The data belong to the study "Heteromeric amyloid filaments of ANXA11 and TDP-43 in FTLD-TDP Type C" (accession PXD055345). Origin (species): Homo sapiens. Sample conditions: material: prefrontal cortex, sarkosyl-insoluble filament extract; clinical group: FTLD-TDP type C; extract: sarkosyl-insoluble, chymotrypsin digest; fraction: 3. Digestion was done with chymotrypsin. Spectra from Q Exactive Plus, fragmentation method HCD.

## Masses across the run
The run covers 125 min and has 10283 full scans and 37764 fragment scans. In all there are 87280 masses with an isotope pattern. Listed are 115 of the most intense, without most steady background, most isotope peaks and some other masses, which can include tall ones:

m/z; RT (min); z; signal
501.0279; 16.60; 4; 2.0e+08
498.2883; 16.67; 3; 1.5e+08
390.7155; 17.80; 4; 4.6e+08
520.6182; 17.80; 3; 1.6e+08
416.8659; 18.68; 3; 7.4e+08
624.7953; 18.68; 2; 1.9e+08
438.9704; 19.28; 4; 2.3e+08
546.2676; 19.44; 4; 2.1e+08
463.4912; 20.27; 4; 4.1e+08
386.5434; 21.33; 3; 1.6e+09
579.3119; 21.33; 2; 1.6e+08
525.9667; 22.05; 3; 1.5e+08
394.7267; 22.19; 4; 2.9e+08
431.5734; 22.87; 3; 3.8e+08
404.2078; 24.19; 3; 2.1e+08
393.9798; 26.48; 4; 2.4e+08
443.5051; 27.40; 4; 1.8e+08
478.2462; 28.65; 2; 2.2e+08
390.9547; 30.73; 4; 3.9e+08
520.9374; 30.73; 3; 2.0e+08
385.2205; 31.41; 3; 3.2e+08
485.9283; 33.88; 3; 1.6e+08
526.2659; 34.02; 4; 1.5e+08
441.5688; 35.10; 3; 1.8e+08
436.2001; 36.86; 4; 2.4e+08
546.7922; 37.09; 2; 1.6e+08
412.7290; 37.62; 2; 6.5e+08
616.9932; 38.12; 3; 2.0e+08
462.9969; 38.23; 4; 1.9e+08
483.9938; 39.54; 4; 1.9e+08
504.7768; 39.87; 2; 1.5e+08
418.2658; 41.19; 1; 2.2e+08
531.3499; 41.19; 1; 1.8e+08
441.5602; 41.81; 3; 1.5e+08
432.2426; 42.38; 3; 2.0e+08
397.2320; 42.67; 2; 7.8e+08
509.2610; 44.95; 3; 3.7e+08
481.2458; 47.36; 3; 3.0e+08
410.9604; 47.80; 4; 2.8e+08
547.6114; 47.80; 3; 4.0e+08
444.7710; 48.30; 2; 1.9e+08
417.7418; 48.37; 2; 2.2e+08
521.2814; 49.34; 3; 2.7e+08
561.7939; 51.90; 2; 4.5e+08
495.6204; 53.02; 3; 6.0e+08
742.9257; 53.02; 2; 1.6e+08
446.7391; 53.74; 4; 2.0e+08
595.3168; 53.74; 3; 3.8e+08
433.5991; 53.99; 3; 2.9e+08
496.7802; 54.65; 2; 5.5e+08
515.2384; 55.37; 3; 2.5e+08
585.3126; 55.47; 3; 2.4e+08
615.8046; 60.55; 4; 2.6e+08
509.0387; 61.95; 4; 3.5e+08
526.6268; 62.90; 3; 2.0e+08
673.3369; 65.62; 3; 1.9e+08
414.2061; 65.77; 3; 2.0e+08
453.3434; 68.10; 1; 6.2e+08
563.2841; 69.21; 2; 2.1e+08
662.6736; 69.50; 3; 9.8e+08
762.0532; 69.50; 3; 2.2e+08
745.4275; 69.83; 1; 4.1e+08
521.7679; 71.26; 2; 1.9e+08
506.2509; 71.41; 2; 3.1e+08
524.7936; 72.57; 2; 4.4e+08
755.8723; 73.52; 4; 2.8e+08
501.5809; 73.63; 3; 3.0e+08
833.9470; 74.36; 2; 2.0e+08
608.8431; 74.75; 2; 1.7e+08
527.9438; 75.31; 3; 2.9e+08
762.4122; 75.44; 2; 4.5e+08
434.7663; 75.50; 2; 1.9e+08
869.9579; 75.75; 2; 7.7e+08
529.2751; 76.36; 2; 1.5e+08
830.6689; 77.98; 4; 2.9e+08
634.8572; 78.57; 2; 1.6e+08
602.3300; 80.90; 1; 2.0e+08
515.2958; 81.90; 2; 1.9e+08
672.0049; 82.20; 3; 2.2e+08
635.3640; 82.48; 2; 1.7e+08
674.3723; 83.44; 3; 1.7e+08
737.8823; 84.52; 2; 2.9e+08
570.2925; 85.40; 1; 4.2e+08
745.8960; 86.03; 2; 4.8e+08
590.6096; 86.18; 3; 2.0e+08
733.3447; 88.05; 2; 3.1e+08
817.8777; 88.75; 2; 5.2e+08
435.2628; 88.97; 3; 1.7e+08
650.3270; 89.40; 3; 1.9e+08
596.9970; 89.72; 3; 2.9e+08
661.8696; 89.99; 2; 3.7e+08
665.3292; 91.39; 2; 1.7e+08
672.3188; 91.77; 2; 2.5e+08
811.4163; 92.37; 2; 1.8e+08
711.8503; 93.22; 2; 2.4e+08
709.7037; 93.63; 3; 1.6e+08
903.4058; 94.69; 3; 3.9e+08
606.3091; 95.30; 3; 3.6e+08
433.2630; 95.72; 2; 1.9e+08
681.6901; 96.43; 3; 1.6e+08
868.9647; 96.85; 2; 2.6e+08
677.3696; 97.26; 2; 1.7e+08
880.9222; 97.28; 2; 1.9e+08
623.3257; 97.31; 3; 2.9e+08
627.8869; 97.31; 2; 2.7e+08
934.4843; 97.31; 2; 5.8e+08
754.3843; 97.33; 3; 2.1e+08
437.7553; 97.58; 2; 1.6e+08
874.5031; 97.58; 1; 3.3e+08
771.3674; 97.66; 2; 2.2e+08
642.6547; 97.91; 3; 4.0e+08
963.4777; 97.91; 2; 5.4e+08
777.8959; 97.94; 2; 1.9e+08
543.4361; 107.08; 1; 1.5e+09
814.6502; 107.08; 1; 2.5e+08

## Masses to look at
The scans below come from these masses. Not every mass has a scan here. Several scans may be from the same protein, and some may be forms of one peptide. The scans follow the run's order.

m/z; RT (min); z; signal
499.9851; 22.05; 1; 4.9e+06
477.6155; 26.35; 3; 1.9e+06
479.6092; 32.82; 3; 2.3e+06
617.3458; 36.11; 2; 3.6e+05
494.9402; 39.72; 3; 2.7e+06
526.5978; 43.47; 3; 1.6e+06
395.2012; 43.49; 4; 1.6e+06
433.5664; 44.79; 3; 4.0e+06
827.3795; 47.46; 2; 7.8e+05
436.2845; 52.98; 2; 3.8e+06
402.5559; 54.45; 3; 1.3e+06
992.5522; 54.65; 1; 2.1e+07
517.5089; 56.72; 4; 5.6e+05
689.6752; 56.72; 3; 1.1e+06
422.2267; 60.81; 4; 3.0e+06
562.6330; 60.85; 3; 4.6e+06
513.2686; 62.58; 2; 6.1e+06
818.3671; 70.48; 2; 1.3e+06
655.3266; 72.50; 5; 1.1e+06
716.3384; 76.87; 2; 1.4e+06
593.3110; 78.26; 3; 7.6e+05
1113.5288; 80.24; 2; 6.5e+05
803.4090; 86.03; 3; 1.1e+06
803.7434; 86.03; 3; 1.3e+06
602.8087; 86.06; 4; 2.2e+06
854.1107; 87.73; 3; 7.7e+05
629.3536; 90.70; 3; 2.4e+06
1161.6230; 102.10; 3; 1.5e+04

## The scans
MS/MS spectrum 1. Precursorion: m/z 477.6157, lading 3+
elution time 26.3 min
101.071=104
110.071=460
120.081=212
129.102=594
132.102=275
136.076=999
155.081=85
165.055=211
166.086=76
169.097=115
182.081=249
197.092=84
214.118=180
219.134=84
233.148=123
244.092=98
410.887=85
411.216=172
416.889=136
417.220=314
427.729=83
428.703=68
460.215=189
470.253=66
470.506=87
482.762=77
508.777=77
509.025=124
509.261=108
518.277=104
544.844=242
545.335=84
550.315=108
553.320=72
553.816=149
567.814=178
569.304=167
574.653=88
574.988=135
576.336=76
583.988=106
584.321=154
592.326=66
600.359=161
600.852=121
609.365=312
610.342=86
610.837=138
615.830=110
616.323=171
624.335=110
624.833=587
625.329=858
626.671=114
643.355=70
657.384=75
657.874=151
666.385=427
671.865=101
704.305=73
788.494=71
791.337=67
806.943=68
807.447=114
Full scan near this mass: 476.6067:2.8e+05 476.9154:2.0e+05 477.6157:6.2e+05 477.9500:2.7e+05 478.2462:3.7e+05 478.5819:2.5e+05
Possible sequences: {"VNEATKARISKTL": "99%"}
From: U4/U6 small nuclear ribonucleoprotein Prp31 (PRPF31, Q8WWY3)
Peak assignments:
  625.329 b6-H2O
  666.385 y12^2
  609.365 y11^2
  132.102 y1
  544.844 y10^2
  214.118 b2
  600.359 y11-H2O^2
  657.874 y12-NH3^2
  233.148 y2
  600.852 y11-NH3^2
  197.092 b2-NH3
  657.384 y12-H2O^2
  788.494 y7

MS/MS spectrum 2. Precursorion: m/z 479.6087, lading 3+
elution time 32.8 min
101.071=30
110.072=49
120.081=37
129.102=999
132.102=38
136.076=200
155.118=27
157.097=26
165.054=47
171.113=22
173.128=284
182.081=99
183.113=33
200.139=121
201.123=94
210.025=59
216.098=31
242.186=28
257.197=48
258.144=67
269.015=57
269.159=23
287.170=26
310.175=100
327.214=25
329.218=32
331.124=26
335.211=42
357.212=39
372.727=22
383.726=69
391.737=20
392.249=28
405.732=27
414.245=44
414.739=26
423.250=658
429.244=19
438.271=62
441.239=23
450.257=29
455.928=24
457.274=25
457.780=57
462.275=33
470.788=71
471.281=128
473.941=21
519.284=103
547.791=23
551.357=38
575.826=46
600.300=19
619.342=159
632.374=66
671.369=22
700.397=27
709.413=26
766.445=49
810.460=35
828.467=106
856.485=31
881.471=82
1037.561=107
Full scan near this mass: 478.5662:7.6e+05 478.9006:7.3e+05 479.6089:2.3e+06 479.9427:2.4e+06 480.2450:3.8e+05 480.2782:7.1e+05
Possible sequences: {"AKSLGVDSQIKKY": "99%"}
From: Phospholipase A-2-activating protein (PLAA, Q9Y263)
Peak assignments:
  136.076 imm. Y
  619.342 y11^2
  200.139 b2
  1037.561 y9
  519.284 y9^2
  310.175 y2
  182.081 y1
  881.471 y7
  383.726 y6^2
  258.144 internal SLG
  438.271 y3
  766.445 y6
  575.826 y10^2
  357.212 internal SLGV
  551.357 y4
  183.113 b2-NH3
  329.218 internal KSL
  101.071 imm. Q
  287.170 b3
  331.124 internal DSQ
  457.274 b5
  455.928 y12^3
  269.159 b3-H2O
  441.239 y7^2
  671.369 b7

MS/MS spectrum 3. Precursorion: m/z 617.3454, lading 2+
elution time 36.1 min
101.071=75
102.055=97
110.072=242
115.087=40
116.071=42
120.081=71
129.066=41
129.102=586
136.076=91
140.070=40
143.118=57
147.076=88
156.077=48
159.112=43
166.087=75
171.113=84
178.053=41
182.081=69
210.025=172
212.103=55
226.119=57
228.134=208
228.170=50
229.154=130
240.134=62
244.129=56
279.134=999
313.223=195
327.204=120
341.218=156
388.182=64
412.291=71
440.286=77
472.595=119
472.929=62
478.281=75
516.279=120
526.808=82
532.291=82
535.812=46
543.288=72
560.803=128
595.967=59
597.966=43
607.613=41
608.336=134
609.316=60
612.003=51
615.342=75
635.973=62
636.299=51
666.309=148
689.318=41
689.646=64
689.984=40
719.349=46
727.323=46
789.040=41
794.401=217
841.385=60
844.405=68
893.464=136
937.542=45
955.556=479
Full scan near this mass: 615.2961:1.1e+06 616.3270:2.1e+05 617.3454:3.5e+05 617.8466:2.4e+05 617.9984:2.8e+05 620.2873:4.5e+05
Possible sequences: {"LGGLVKGKSDPY": "99%"}
From: Extended synaptotagmin-1 (ESYT1, Q9BSJ8)
Peak assignments:
  279.134 y2
  955.556 b10
  794.401 y7
  228.134 b3
  313.223 a4
  341.218 b4
  666.309 y6
  893.464 y8
  608.336 precursor-H2O^2
  560.803 y11^2
  327.204 internal GGLV
  136.076 imm. Y
  171.113 b2
  526.808 b11^2
  532.291 y10^2
  440.286 b5
  478.281 b10^2
  412.291 a5
  182.081 y1
  388.182 internal GKSD
  143.118 a2
  228.170 internal VK
  937.542 b10-H2O

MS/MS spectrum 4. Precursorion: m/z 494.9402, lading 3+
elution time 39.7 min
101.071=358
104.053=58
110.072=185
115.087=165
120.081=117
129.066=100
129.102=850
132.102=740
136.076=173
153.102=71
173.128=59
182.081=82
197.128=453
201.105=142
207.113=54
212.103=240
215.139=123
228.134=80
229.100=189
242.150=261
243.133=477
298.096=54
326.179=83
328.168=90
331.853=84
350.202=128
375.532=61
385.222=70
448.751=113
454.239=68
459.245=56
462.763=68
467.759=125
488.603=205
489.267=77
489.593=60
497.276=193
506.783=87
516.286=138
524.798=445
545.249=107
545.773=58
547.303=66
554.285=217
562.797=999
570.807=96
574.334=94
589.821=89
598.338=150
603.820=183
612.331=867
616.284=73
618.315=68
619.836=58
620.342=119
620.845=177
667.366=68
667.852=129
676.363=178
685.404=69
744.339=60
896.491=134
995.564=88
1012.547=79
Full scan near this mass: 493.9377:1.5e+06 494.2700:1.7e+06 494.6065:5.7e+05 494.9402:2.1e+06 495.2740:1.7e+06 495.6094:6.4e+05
Possible sequences: {"KKGNKEPNPMVQL": "99%"}
From: Extended synaptotagmin-1 (ESYT1, Q9BSJ8)
Peak assignments:
  562.797 b10^2
  612.331 b11^2
  129.102 b2^2
  132.102 y1
  243.133 y2-NH3
  101.071 imm. Q
  242.150 y2-H2O
  212.103 internal PN
  554.285 b10-NH3^2
  497.276 b9^2
  229.100 internal PM
  603.820 b11-NH3^2
  676.363 b12^2
  201.105 internal PM-CO
  896.491 b8
  667.852 b12-NH3^2
  448.751 b8^2
  328.168 internal PMV
  228.134 internal VQ
  489.267 precursor-NH3^3
  685.404 b6
  104.053 imm. M

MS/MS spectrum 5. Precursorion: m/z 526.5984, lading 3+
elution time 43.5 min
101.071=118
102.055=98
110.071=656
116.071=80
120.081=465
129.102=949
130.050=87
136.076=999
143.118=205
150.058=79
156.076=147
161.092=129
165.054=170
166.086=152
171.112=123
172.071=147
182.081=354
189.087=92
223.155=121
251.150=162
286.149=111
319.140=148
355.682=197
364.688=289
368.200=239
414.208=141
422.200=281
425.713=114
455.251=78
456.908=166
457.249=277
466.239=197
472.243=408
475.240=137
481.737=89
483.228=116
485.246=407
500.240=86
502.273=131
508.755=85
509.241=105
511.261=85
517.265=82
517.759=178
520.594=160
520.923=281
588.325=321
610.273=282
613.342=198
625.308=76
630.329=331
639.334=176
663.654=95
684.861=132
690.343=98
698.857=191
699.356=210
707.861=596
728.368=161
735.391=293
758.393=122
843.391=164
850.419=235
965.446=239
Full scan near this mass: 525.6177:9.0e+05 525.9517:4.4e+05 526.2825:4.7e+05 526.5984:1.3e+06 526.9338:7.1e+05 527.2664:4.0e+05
Possible sequences: {"[Acetyl]-SRQAKDDFLRHY": "99%"}
From: Sorting nexin-15 (SNX15, Q9NRS6)
Peak assignments:
  136.076 imm. Y
  110.071 imm. H
  120.081 imm. F
  485.246 b4
  182.081 y1
  630.329 b10^2
  588.325 y4
  735.391 y5
  364.688 b6^2
  520.923 precursor-NH3^3
  422.200 b7^2
  457.249 a4
  368.200 y5^2
  965.446 y7
  850.419 y6
  699.356 b11^2 iso1
  613.342 b5
  355.682 b6-H2O^2
  698.857 b11^2
  843.391 b7
  728.368 b6
  520.594 precursor-H2O^3
  319.140 y2
  414.208 b3
  475.240 y3
  101.071 imm. Q
  483.228 y7^2
  425.713 y6^2
  286.149 b2
  690.343 b11-NH3^2
  102.055 a1
  130.050 b1

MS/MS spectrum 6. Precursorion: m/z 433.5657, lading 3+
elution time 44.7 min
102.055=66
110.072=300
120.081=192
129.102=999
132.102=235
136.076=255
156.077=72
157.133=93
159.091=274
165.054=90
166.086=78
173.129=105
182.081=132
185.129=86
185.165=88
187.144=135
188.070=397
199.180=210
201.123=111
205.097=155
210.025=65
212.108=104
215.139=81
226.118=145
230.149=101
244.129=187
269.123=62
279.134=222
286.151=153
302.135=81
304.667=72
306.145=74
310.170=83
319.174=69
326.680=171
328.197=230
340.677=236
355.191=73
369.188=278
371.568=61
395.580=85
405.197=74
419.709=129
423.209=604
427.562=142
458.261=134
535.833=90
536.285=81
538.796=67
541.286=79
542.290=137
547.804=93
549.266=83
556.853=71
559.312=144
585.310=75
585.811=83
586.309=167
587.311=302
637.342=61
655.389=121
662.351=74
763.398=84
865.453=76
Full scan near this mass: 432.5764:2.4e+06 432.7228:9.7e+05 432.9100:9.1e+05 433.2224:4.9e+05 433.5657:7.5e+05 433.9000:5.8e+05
Possible sequences: {"ERHITLDKTW": "99%"}
From: N-acetylneuraminate-9-phosphate synthase (NANS, Q9NR45)
Peak assignments:
  423.209 b3
  110.072 imm. H
  159.091 imm. W
  205.097 y1
  286.151 b2
  427.562 precursor-H2O^3
  458.261 internal TLDK
  212.108 b3^2
  547.804 b9^2
  763.398 y6
  549.266 y4
  310.170 b5-H2O^2
  865.453 b7
  662.351 y5
  306.145 y2
  405.197 b3-H2O
  319.174 b5^2
  538.796 b9-H2O^2
  102.055 a1
  269.123 b2-NH3
  637.342 b5

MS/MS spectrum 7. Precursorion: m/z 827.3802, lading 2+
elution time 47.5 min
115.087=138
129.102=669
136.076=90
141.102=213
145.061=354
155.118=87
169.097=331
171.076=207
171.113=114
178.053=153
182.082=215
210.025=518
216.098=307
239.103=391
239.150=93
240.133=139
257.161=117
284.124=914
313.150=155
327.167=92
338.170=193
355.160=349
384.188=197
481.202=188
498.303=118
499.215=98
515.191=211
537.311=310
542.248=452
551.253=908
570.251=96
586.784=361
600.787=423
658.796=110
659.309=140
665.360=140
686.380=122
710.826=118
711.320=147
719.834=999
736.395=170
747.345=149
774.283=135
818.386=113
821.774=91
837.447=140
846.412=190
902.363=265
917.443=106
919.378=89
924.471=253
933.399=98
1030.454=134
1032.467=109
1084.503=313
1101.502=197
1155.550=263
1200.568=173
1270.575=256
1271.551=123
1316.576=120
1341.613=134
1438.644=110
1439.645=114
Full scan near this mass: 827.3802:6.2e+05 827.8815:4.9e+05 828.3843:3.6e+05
Possible sequences: {"SGAPADAC[Carbamidomethyl]STAQKAVGY": "99%"}
From: N-acylneuraminate cytidylyltransferase (CMAS, Q8NFW8)
Peak assignments:
  719.834 y14^2
  284.124 internal PAD
  239.103 y2
  145.061 b2
  355.160 internal APAD
  169.097 internal AP
  1084.503 y10
  537.311 y5
  216.098 b3
  1155.550 y11
  1270.575 y12
  924.471 y9
  182.082 y1
  141.102 internal AP-CO
  515.191 internal PADAC[Carbamidomethyl]
  384.188 b5
  338.170 y3
  481.202 b6-H2O
  736.395 y7
  313.150 b4
  711.320 y14-NH3^2
  837.447 y8
  665.360 y6
  240.133 internal APA
  1341.613 y13
  1316.576 b14
  710.826 y14-H2O^2
  257.161 internal QK
  171.113 internal AV
  1439.645 y14 iso1
  818.386 precursor-H2O^2
  1438.644 y14
  658.796 b14^2
  499.215 b6
  570.251 b7
  136.076 imm. Y

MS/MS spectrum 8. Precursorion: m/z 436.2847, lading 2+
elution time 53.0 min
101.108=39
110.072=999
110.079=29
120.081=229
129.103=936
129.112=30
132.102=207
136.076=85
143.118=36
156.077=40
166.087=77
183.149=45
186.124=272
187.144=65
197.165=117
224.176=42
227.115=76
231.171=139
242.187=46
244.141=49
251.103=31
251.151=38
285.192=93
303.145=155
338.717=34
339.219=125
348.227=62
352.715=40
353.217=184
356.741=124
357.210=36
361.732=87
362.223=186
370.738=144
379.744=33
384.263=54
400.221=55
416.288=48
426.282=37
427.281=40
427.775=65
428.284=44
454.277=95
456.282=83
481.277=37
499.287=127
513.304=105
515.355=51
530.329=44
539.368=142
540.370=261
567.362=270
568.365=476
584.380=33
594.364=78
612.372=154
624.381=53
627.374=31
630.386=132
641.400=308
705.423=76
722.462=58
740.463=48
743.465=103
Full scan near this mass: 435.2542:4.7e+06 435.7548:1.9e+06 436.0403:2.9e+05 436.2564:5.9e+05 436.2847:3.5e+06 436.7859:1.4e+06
Possible sequences: {"KLDVGKVL": "99%"}
From: Extended synaptotagmin-1 (ESYT1, Q9BSJ8)
Peak assignments:
  641.400 b6
  132.102 y1
  362.223 b7-NH3^2
  612.372 y6-H2O
  370.738 b7^2
  231.171 y2
  630.386 y6
  513.304 b5
  743.465 y7
  285.192 internal VGK
  361.732 b7-H2O^2
  456.282 b4
  427.775 precursor-NH3^2
  722.462 b7-H2O
  400.221 internal DVGK
  384.263 internal VGKV
  515.355 y5
  416.288 y4
  740.463 b7
  242.187 b2
  224.176 b2-H2O
  427.281 precursor-H2O^2
  101.108 a1
  357.210 b3

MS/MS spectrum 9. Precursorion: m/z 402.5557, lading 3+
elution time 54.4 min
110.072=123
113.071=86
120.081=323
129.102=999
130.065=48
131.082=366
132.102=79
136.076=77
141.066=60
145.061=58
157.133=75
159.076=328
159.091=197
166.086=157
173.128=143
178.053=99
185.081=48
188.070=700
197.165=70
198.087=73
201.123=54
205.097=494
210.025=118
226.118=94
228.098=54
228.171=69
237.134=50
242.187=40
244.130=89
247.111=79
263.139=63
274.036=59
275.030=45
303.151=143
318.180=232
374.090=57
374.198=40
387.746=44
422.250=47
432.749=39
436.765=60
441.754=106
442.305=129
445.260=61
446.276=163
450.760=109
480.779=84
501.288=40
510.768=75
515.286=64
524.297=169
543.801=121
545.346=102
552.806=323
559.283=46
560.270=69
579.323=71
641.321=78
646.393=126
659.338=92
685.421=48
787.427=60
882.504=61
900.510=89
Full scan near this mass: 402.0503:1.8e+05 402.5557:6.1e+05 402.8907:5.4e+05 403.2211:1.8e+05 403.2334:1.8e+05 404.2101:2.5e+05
Possible sequences: {"TGSADKTVKLW": "99%"}
From: Phospholipase A-2-activating protein (PLAA, Q9Y263)
Peak assignments:
  205.097 y1
  131.082 a2
  159.076 b2
  552.806 y10^2
  318.180 y2
  159.091 imm. W
  524.297 y9^2
  446.276 y3
  442.305 internal TVKL
  646.393 y5
  543.801 y10-H2O^2
  545.346 y4
  480.779 y8^2
  560.270 b6
  515.286 y9-H2O^2
  445.260 y7^2
  141.066 b2-H2O
  228.098 b3-H2O
  387.746 y6^2
  501.288 b10^2

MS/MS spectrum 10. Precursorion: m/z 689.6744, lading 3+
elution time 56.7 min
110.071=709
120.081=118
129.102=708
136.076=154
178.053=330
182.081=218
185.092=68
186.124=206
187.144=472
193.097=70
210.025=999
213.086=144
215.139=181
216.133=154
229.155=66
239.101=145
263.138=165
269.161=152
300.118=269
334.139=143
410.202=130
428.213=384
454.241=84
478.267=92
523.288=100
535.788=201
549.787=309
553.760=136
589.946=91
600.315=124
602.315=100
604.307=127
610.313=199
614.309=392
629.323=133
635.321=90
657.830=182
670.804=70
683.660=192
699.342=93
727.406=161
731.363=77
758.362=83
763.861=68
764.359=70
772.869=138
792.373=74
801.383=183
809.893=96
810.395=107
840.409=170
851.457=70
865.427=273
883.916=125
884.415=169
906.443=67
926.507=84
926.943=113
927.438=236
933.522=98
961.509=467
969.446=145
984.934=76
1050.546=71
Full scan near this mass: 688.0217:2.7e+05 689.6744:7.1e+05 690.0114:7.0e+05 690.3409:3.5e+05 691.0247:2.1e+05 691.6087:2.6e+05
Possible sequences: {"TLAARVDSFHESTEGKVGY": "99%"}
From: U4/U6 small nuclear ribonucleoprotein Prp31 (PRPF31, Q8WWY3)
Peak assignments:
  110.071 imm. H
  187.144 a2
  961.509 b9
  614.309 b11^2
  549.787 b10^2
  865.427 b16^2
  927.438 y17^2 iso1
  182.081 y1
  186.124 internal GK
  801.383 b15^2
  657.830 b12^2
  215.139 b2
  840.409 y8
  727.406 b7
  136.076 imm. Y
  969.446 y9
  239.101 y2
  772.869 b14^2
  553.760 y10^2
  120.081 imm. F
  926.943 y17^2
  523.288 y5
  699.342 b13-H2O^2
  792.373 b15-H2O^2
  670.804 y12^2
  764.359 b14-NH3^2
  763.861 b14-H2O^2
  906.443 b17-NH3^2

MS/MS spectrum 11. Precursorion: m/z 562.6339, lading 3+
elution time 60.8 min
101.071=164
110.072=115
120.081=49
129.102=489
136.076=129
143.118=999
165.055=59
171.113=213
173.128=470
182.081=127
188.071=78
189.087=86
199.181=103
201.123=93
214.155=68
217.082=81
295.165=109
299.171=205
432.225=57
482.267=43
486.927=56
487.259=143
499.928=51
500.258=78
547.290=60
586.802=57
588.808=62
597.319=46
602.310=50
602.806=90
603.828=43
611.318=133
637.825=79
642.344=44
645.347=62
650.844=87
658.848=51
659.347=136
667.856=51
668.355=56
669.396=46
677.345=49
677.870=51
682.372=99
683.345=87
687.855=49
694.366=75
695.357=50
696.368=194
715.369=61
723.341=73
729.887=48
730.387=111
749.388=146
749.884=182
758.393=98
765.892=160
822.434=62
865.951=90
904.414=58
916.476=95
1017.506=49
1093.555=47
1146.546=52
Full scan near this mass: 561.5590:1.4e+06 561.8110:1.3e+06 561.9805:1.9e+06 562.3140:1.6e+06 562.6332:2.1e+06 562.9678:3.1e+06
Possible sequences: {"GIQLKEIDKNDHLY": "99%"}
From: Melanoma-associated antigen D2 (MAGED2, Q9UNF1)
Peak assignments:
  143.118 a2
  171.113 b2
  299.171 b3
  696.368 b12^2
  749.884 y12-NH3^2
  101.071 imm. Q
  749.388 y12-H2O^2
  136.076 imm. Y
  182.081 y1
  110.072 imm. H
  295.165 y2
  758.393 y12^2
  637.825 y10^2
  694.366 y11^2
  904.414 y7
  432.225 y3
  1146.546 y9
  1017.506 y8
  687.855 b12-NH3^2
  669.396 b6

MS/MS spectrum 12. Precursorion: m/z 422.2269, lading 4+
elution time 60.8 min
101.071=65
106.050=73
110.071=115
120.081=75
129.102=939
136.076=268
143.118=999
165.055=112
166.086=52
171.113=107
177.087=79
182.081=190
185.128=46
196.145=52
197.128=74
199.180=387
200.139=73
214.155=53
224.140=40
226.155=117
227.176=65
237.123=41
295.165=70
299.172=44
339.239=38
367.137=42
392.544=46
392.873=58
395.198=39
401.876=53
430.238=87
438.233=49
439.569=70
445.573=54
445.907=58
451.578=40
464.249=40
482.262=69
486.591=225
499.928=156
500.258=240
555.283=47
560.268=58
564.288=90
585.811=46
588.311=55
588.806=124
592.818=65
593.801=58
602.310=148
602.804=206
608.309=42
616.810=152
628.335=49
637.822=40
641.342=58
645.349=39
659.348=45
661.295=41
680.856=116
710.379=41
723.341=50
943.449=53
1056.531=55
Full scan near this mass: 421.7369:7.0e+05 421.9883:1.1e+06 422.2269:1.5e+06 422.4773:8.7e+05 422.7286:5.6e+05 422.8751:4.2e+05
The same neutral mass as scan 11, in a different charge state and at about the same time. Recurring here: scan 11's b2, b3, y1, y2 and y10^2.
Possible sequences: {"GIQLKEIDKNDHLY": "99%"}
From: Melanoma-associated antigen D2 (MAGED2, Q9UNF1)
Peak assignments:
  143.118 a2
  136.076 imm. Y
  182.081 y1
  110.071 imm. H
  171.113 b2
  295.165 y2
  101.071 imm. Q
  299.172 b3
  367.137 internal NDH
  661.295 y5
  637.822 y10^2
  395.198 y6^2

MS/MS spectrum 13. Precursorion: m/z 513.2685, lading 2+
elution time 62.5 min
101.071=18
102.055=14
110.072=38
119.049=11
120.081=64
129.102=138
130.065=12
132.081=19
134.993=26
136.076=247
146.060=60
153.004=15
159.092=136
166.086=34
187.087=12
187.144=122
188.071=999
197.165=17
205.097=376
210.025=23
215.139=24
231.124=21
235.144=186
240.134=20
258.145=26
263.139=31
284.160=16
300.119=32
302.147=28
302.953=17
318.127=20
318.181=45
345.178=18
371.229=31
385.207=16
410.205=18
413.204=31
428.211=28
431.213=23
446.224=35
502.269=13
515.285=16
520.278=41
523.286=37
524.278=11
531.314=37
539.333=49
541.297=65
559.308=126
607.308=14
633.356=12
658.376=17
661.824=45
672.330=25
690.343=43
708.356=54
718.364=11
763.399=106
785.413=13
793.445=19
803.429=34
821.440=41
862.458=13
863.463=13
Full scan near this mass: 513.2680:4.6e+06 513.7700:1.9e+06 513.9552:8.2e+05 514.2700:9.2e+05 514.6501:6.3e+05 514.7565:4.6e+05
Possible sequences: {"YVKESTLW": "99%"}
From: P2Y purinoceptor 12 (P2RY12, Q9H244)
Peak assignments:
  205.097 y1
  136.076 imm. Y
  235.144 a2
  159.092 imm. W
  763.399 y6
  708.356 b6
  318.181 y2
  690.343 b6-H2O
  520.278 b4
  821.440 b7
  446.224 internal KEST
  803.429 b7-H2O
  300.119 internal EST-H2O
  263.139 b2
  431.213 internal ESTL
  318.127 internal EST
  793.445 a7
  345.178 internal KES
  607.308 b5
  102.055 imm. E
  502.269 b4-H2O
  863.463 y7 iso1
  862.458 y7
  187.087 y1-H2O

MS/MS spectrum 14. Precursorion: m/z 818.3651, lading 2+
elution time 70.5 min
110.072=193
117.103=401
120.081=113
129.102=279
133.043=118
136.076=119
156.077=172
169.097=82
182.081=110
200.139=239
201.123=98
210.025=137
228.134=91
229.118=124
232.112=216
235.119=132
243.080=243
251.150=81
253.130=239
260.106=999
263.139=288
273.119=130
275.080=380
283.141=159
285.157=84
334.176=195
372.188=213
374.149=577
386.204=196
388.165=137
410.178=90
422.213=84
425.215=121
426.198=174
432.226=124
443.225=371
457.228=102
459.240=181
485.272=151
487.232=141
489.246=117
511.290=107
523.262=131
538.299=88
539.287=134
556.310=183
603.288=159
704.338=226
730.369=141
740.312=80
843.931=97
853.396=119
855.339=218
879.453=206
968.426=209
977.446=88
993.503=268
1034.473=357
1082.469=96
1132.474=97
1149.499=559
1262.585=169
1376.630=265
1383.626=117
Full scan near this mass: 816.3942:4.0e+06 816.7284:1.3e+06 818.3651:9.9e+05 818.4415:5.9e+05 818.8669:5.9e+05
Possible sequences: {"VC[Carbamidomethyl]NIDGC[Carbamidomethyl]LTNGHIY": "99%"}
From: N-acylneuraminate cytidylyltransferase (CMAS, Q8NFW8)
Peak assignments:
  260.106 b2
  374.149 b3
  1149.499 y10
  1034.473 y9
  1376.630 y12
  704.338 y6
  232.112 a2
  386.204 internal LTNG
  110.072 imm. H
  459.240 a4
  1262.585 y11
  603.288 y5
  487.232 b4
  388.165 internal C[Carbamidomethyl]NI
  273.119 internal TNG
  432.226 y3
  136.076 imm. Y
  133.043 imm. C(cam)
  489.246 y4
  182.081 y1
  1132.474 y10-NH3
  410.178 internal TNGH
  977.446 y8
  422.213 internal NGHI

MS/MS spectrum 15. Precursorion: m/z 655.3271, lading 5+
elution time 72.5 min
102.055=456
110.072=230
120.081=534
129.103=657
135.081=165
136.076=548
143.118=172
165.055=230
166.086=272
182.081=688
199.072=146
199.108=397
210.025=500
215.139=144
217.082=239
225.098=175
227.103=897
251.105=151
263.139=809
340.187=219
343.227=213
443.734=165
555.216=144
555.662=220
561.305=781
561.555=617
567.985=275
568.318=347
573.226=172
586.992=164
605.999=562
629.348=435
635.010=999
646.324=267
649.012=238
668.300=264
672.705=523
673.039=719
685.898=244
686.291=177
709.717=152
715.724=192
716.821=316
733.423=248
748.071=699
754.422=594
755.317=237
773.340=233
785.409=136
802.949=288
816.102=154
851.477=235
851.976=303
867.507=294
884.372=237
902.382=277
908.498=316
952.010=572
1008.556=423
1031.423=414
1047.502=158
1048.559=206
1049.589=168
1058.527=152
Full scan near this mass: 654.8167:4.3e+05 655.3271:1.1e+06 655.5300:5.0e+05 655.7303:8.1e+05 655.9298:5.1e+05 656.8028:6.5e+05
Possible sequences: {"SHSSSSLSEEPELSGGPPHITSSAPELRQRL": "99%"}
From: Extended synaptotagmin-1 (ESYT1, Q9BSJ8)
Peak assignments:
  635.010 y18^3
  227.103 internal EP
  673.039 y19^3 iso1
  748.071 y21^3
  754.422 y13^2
  952.010 y18^2
  605.999 y17^3
  672.705 y19^3
  102.055 imm. E
  629.348 y11^2
  1008.556 y19^2
  1031.423 b10
  199.108 internal EP-CO
  568.318 y15^3 iso1
  908.498 y17^2
  851.976 y15^2 iso1
  802.949 y14^2
  902.382 b9
  567.985 y15^3
  668.300 b7-H2O
  685.898 y12^2
  217.082 internal SE
  884.372 b9-H2O
  851.477 y15^2
  773.340 b8
  110.072 imm. H
  340.187 internal PEL
  343.227 y5^2
  715.724 y20^3
  225.098 b2
  573.226 b6
  586.992 y16^3
  199.072 internal SE-H2O
  555.216 b6-H2O
  215.139 internal IT

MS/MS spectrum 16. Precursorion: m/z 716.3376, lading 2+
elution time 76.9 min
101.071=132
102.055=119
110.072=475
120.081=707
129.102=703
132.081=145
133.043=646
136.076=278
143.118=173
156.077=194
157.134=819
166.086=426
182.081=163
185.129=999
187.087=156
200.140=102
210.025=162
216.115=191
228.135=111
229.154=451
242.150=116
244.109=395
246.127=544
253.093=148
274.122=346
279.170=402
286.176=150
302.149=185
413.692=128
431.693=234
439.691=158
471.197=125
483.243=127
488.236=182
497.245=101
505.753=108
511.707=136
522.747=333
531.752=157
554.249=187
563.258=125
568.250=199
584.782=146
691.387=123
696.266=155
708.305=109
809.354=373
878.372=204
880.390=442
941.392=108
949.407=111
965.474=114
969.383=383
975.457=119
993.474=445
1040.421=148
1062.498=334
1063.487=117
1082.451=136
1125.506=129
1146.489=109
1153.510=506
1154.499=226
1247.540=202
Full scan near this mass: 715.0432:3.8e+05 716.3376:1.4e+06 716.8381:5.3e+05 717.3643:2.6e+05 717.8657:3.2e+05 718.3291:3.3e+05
Possible sequences: {"IATGGNDHNIC[Carbamidomethyl]IF": "99%"}
From: Phospholipase A-2-activating protein (PLAA, Q9Y263)
Peak assignments:
  185.129 b2
  157.134 a2
  120.081 imm. F
  133.043 imm. C(cam)
  1153.510 b11
  110.072 imm. H
  993.474 b10
  880.390 b9
  166.086 y1
  279.170 y2
  431.693 b9-H2O^2
  1247.540 y11
  568.250 b11-H2O^2
  488.236 b10-H2O^2
  286.176 b3
  1125.506 a11
  975.457 b10-H2O
  965.474 a10
  497.245 b10^2

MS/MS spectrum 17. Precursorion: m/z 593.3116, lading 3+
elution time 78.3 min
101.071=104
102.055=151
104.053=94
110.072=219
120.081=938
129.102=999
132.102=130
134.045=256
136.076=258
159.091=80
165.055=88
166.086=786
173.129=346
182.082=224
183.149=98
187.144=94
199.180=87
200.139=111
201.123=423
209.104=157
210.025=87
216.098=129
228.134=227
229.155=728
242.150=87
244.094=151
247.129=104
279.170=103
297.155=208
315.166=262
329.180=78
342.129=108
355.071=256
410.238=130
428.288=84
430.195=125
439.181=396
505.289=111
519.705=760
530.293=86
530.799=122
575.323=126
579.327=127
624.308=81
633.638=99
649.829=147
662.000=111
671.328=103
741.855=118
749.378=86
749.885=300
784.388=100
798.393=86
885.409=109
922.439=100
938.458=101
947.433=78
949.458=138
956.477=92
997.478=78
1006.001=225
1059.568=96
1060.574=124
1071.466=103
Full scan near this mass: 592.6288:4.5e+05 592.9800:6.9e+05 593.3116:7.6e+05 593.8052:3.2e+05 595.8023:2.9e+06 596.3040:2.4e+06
Possible sequences: {"TVKVGEPKGYPPEDIF picked at isotope +2": "75%"}
From: N-acetylneuraminate-9-phosphate synthase (NANS, Q9NR45), if the peptide is right
Peak assignments:
  120.081 imm. F
  166.086 y1
  201.123 b2
  439.181 internal PPED
  173.129 a2
  749.885 b14^2 iso1
  136.076 imm. Y
  102.055 imm. E
  1060.574 b10 iso1
  530.799 b10^2 iso1
  342.129 internal PED
  279.170 y2
  1059.568 b10
  749.378 b14^2
  530.293 b10^2
  428.288 b4

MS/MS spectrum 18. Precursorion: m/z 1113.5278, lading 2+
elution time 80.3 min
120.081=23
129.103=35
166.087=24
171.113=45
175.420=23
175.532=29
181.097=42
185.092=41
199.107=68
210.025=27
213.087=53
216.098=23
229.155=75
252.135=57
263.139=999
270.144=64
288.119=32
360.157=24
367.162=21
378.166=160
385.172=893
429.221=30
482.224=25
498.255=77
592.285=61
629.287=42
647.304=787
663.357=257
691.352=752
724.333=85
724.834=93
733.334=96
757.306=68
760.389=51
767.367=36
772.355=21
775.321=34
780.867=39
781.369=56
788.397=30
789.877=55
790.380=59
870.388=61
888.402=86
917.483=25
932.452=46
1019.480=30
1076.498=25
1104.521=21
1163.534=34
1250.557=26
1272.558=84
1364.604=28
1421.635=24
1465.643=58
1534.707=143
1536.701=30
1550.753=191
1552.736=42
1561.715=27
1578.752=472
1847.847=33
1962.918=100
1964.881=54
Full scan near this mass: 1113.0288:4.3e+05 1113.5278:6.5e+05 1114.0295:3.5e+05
Possible sequences: {"TGGGRYVPGSSGSSNTLPTADPF picked at isotope +1": "99%"}
From: Phospholipase A-2-activating protein (PLAA, Q9Y263)
Peak assignments:
  263.139 y2
  385.172 internal PTAD
  647.304 y6
  691.352 b7
  1578.752 b17
  663.357 a7
  1550.753 a17
  378.166 y3
  1534.707 y16
  1962.918 b21
  733.334 b16^2
  724.834 b16-NH3^2
  724.333 b16-H2O^2
  199.107 internal PT
  270.144 internal PTA
  592.285 b6
  790.380 b17^2 iso1
  1465.643 b16
  252.135 internal PTA-H2O
  781.369 b17-NH3^2
  789.877 b17^2
  213.087 internal DP
  760.389 y7
  932.452 b10
  171.113 internal PT-CO
  629.287 y6-H2O
  181.097 internal PT-H2O
  185.092 internal DP-CO
  780.867 b17-H2O^2
  1163.534 b13
  288.119 internal TAD
  788.397 b8
  1019.480 b11
  429.221 b5
  1364.604 b15
  1561.715 b17-NH3
  1250.557 b14
  482.224 internal PTADP
  1076.498 b12
  166.087 y1
  360.157 y3-H2O
  216.098 b3
  120.081 imm. F
  1104.521 precursor-NH3^2

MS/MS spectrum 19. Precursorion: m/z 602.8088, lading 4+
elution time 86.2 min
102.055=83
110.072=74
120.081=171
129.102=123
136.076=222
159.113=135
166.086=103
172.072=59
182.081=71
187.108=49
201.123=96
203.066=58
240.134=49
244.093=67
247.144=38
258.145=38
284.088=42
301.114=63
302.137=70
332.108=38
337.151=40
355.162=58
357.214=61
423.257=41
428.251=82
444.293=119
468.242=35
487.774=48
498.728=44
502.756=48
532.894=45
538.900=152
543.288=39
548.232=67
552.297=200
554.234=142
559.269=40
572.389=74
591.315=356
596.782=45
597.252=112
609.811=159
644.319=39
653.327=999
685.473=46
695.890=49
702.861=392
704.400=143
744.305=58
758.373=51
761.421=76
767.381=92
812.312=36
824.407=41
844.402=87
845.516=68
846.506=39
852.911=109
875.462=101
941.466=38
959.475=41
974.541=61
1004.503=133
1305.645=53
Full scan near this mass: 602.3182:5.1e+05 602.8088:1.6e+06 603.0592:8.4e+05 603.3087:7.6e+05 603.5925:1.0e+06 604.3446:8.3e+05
Possible sequences: {"KEVAYLGNEVSDEEC[Carbamidomethyl]LKRVGL": "99%"}
From: N-acylneuraminate cytidylyltransferase (CMAS, Q8NFW8)
Peak assignments:
  653.327 b12^2
  702.861 y12^2
  591.315 b5
  136.076 imm. Y
  552.297 b10^2
  609.811 y10^2
  704.400 b6
  159.113 internal VS-CO
  1004.503 b9
  444.293 y4
  852.911 y15^2
  875.462 b8
  767.381 y13^2
  844.402 y15-NH3^2
  102.055 imm. E
  428.251 b4
  761.421 b7
  572.389 y5
  302.137 internal VSD
  244.093 internal NE
  301.114 internal GNE
  974.541 y8
  357.214 b3
  172.072 internal GN
  203.066 internal SD
  1305.645 b12
  758.373 y13-H2O^2
  240.134 b2-H2O
  187.108 internal VS
  502.756 b9^2
  487.774 y8^2
  685.473 y6
  423.257 y7^2
  824.407 y14^2
  543.288 b10-H2O^2
  644.319 b12-H2O^2
  258.145 b2
  332.108 internal SDE

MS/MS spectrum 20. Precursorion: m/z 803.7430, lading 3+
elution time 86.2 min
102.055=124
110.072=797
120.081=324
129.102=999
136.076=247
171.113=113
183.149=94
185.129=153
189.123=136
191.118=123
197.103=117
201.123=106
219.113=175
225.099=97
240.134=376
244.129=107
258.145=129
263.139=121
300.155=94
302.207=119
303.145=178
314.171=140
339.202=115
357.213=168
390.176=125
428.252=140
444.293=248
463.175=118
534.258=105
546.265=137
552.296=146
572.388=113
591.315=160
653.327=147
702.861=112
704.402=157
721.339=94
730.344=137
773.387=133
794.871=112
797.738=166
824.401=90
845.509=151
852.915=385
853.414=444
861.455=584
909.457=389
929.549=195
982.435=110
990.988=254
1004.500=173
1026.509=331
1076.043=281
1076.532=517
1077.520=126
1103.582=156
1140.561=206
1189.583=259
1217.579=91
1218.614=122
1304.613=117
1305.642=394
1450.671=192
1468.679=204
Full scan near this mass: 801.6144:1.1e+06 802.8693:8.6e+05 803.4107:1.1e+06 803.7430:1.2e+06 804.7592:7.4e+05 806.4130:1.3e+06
Possible sequences: {"KEVAYLGNEVSDEEC[Carbamidomethyl]LKRVGL picked at isotope +1": "99%"}
From: N-acylneuraminate cytidylyltransferase (CMAS, Q8NFW8)
Peak assignments:
  853.414 y15^2 iso1
  1305.642 b12
  909.457 y16^2
  852.915 y15^2
  240.134 b2-H2O
  1026.509 y18^2
  1076.043 y19^2
  990.988 y17^2
  444.293 y4
  136.076 imm. Y
  1140.561 y20^2
  1004.500 b9
  357.213 b3
  797.738 precursor-NH3^3
  591.315 b5
  704.402 b6
  1103.582 b10
  845.509 y7
  653.327 b12^2
  552.296 b10^2
  428.252 b4
  189.123 y2
  258.145 b2
  102.055 imm. E
  1218.614 y10
  339.202 b3-H2O
  572.388 y5
  171.113 y2-H2O
  702.861 y12^2
  300.155 internal EVA
  824.401 y14^2

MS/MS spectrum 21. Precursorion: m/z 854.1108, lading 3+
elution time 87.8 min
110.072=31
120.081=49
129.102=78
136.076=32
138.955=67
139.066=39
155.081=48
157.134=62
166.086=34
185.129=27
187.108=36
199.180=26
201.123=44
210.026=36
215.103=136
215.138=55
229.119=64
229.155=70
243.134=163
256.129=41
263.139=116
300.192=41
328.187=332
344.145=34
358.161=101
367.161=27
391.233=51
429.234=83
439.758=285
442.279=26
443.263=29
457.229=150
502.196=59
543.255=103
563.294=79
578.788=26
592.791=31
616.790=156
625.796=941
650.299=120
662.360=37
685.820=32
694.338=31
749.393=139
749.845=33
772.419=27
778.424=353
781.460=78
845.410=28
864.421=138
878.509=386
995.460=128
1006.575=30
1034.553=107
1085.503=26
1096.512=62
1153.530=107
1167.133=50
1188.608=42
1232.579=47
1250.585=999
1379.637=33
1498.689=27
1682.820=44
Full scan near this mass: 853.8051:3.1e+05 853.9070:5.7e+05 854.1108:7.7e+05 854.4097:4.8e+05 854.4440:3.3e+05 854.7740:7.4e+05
Possible sequences: {"ALPADGRVVTC[Carbamidomethyl]EVDAQPPELGRPL": "90%"}
From: Catechol O-methyltransferase domain-containing protein 1 (COMTD1, Q86VU5)
Peak assignments:
  878.509 y8
  439.758 y8^2
  781.460 y7
  229.155 y2
  157.134 a2
  391.233 y7^2
  1682.820 b16
  1188.608 y22^2
  1006.575 y9
  185.129 b2
  442.279 y4
Another precursor seems to contribute: VDLEPGTMDSVRSGPF [z=2] - y1 166.086, b2 215.103, y2 263.139, b3 328.187, b4 457.229, y5 563.294, y6 662.360, y7 749.393, y8 864.421, y9 995.460, y10 1096.512, y11 1153.530, y12 1250.585, y13 1379.637

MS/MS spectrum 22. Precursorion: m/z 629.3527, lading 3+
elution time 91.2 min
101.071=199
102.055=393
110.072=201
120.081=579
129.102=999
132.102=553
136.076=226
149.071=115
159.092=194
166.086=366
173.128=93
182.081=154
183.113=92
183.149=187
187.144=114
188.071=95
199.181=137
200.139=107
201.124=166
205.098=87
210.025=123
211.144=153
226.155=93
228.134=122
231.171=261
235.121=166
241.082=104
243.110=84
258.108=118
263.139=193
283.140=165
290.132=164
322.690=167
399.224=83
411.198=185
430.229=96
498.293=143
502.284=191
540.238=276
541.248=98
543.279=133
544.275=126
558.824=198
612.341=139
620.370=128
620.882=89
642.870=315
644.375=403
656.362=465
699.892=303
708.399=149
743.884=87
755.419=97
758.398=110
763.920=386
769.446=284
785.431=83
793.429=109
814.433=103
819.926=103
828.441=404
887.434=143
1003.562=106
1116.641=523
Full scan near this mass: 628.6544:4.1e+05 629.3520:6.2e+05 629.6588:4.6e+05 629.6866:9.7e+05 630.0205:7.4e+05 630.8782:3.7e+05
Possible sequences: {"KLDGEIIPHIPANQEVL": "99%"}
From: Adenylosuccinate synthetase isozyme 2 (ADSS2, P30520)
Peak assignments:
  132.102 y1
  1116.641 b10
  656.362 b6
  828.441 b15^2
  102.055 imm. E
  763.920 b14^2
  642.870 b12^2
  699.892 b13^2
  769.446 b7
  540.238 internal PANQE
  231.171 y2
  110.072 imm. H
  101.071 imm. Q
  558.824 b10^2
  263.139 b5-H2O^2
  502.284 b9^2
  411.198 internal PANQ
  283.140 internal PAN
  543.279 b5
  1003.562 b9
  819.926 b15-NH3^2

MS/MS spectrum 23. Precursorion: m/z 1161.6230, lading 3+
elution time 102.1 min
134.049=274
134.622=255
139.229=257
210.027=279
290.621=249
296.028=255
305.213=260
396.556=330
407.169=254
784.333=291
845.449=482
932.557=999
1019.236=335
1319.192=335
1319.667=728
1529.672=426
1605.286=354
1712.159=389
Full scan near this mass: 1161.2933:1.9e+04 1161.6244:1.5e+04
Possible sequences: no reliable match

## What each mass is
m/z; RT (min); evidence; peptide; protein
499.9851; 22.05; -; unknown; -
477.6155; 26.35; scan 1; VNEATKARISKTL; PRPF31
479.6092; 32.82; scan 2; AKSLGVDSQIKKY; PLAA
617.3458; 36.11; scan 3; LGGLVKGKSDPY; ESYT1
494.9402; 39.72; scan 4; KKGNKEPNPMVQL; ESYT1
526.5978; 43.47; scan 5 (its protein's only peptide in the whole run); [Acetyl]-SRQAKDDFLRHY; SNX15 (rests on one peptide)
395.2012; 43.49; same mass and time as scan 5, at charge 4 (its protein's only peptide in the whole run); [Acetyl]-SRQAKDDFLRHY; SNX15 (rests on one peptide)
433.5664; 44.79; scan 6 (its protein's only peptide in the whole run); ERHITLDKTW; NANS (rests on one peptide)
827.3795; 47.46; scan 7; SGAPADAC[Carbamidomethyl]STAQKAVGY; CMAS
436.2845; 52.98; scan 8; KLDVGKVL; ESYT1
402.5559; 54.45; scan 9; TGSADKTVKLW; PLAA
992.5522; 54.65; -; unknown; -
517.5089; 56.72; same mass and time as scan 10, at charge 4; TLAARVDSFHESTEGKVGY; PRPF31
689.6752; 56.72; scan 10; TLAARVDSFHESTEGKVGY; PRPF31
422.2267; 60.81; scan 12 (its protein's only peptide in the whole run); GIQLKEIDKNDHLY; MAGED2 (rests on one peptide)
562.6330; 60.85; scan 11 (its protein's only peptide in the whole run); GIQLKEIDKNDHLY; MAGED2 (rests on one peptide)
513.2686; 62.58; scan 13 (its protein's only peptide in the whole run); YVKESTLW; P2RY12 (rests on one peptide)
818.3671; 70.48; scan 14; VC[Carbamidomethyl]NIDGC[Carbamidomethyl]LTNGHIY; CMAS
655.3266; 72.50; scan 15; SHSSSSLSEEPELSGGPPHITSSAPELRQRL; ESYT1
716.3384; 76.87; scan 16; IATGGNDHNIC[Carbamidomethyl]IF; PLAA
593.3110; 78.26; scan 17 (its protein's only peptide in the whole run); TVKVGEPKGYPPEDIF picked at isotope +2 (uncertain); NANS, if the peptide is right (rests on one peptide)
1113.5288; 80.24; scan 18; TGGGRYVPGSSGSSNTLPTADPF picked at isotope +1; PLAA
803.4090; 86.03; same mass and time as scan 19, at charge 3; KEVAYLGNEVSDEEC[Carbamidomethyl]LKRVGL; CMAS
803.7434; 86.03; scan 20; KEVAYLGNEVSDEEC[Carbamidomethyl]LKRVGL picked at isotope +1; CMAS
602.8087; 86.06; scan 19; KEVAYLGNEVSDEEC[Carbamidomethyl]LKRVGL; CMAS
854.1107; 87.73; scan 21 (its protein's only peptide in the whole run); ALPADGRVVTC[Carbamidomethyl]EVDAQPPELGRPL; COMTD1 (rests on one peptide)
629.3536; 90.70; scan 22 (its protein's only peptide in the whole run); KLDGEIIPHIPANQEVL; ADSS2 (rests on one peptide)
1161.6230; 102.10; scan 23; unknown; -

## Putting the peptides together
- Scans 1 and 10: 2 peptides of U4/U6 small nuclear ribonucleoprotein Prp31 (PRPF31, Q8WWY3). These scans cover residues 300-318 and 412-424 of its 499 residues.
- Scans 2, 9, 16 and 18: 4 peptides of Phospholipase A-2-activating protein (PLAA, Q9Y263). These scans cover residues 85-97, 168-178, 472-494 and 763-775 of its 795 residues.
- Scans 3, 4, 8 and 15: 4 peptides of Extended synaptotagmin-1 (ESYT1, Q9BSJ8). These scans cover residues 417-424, 493-505, 666-677 and 928-958 of its 1104 residues.
- Scans 7, 14, 19 and 20: 3 peptides of N-acylneuraminate cytidylyltransferase (CMAS, Q8NFW8). These scans cover residues 279-292 and 366-403 of its 434 residues.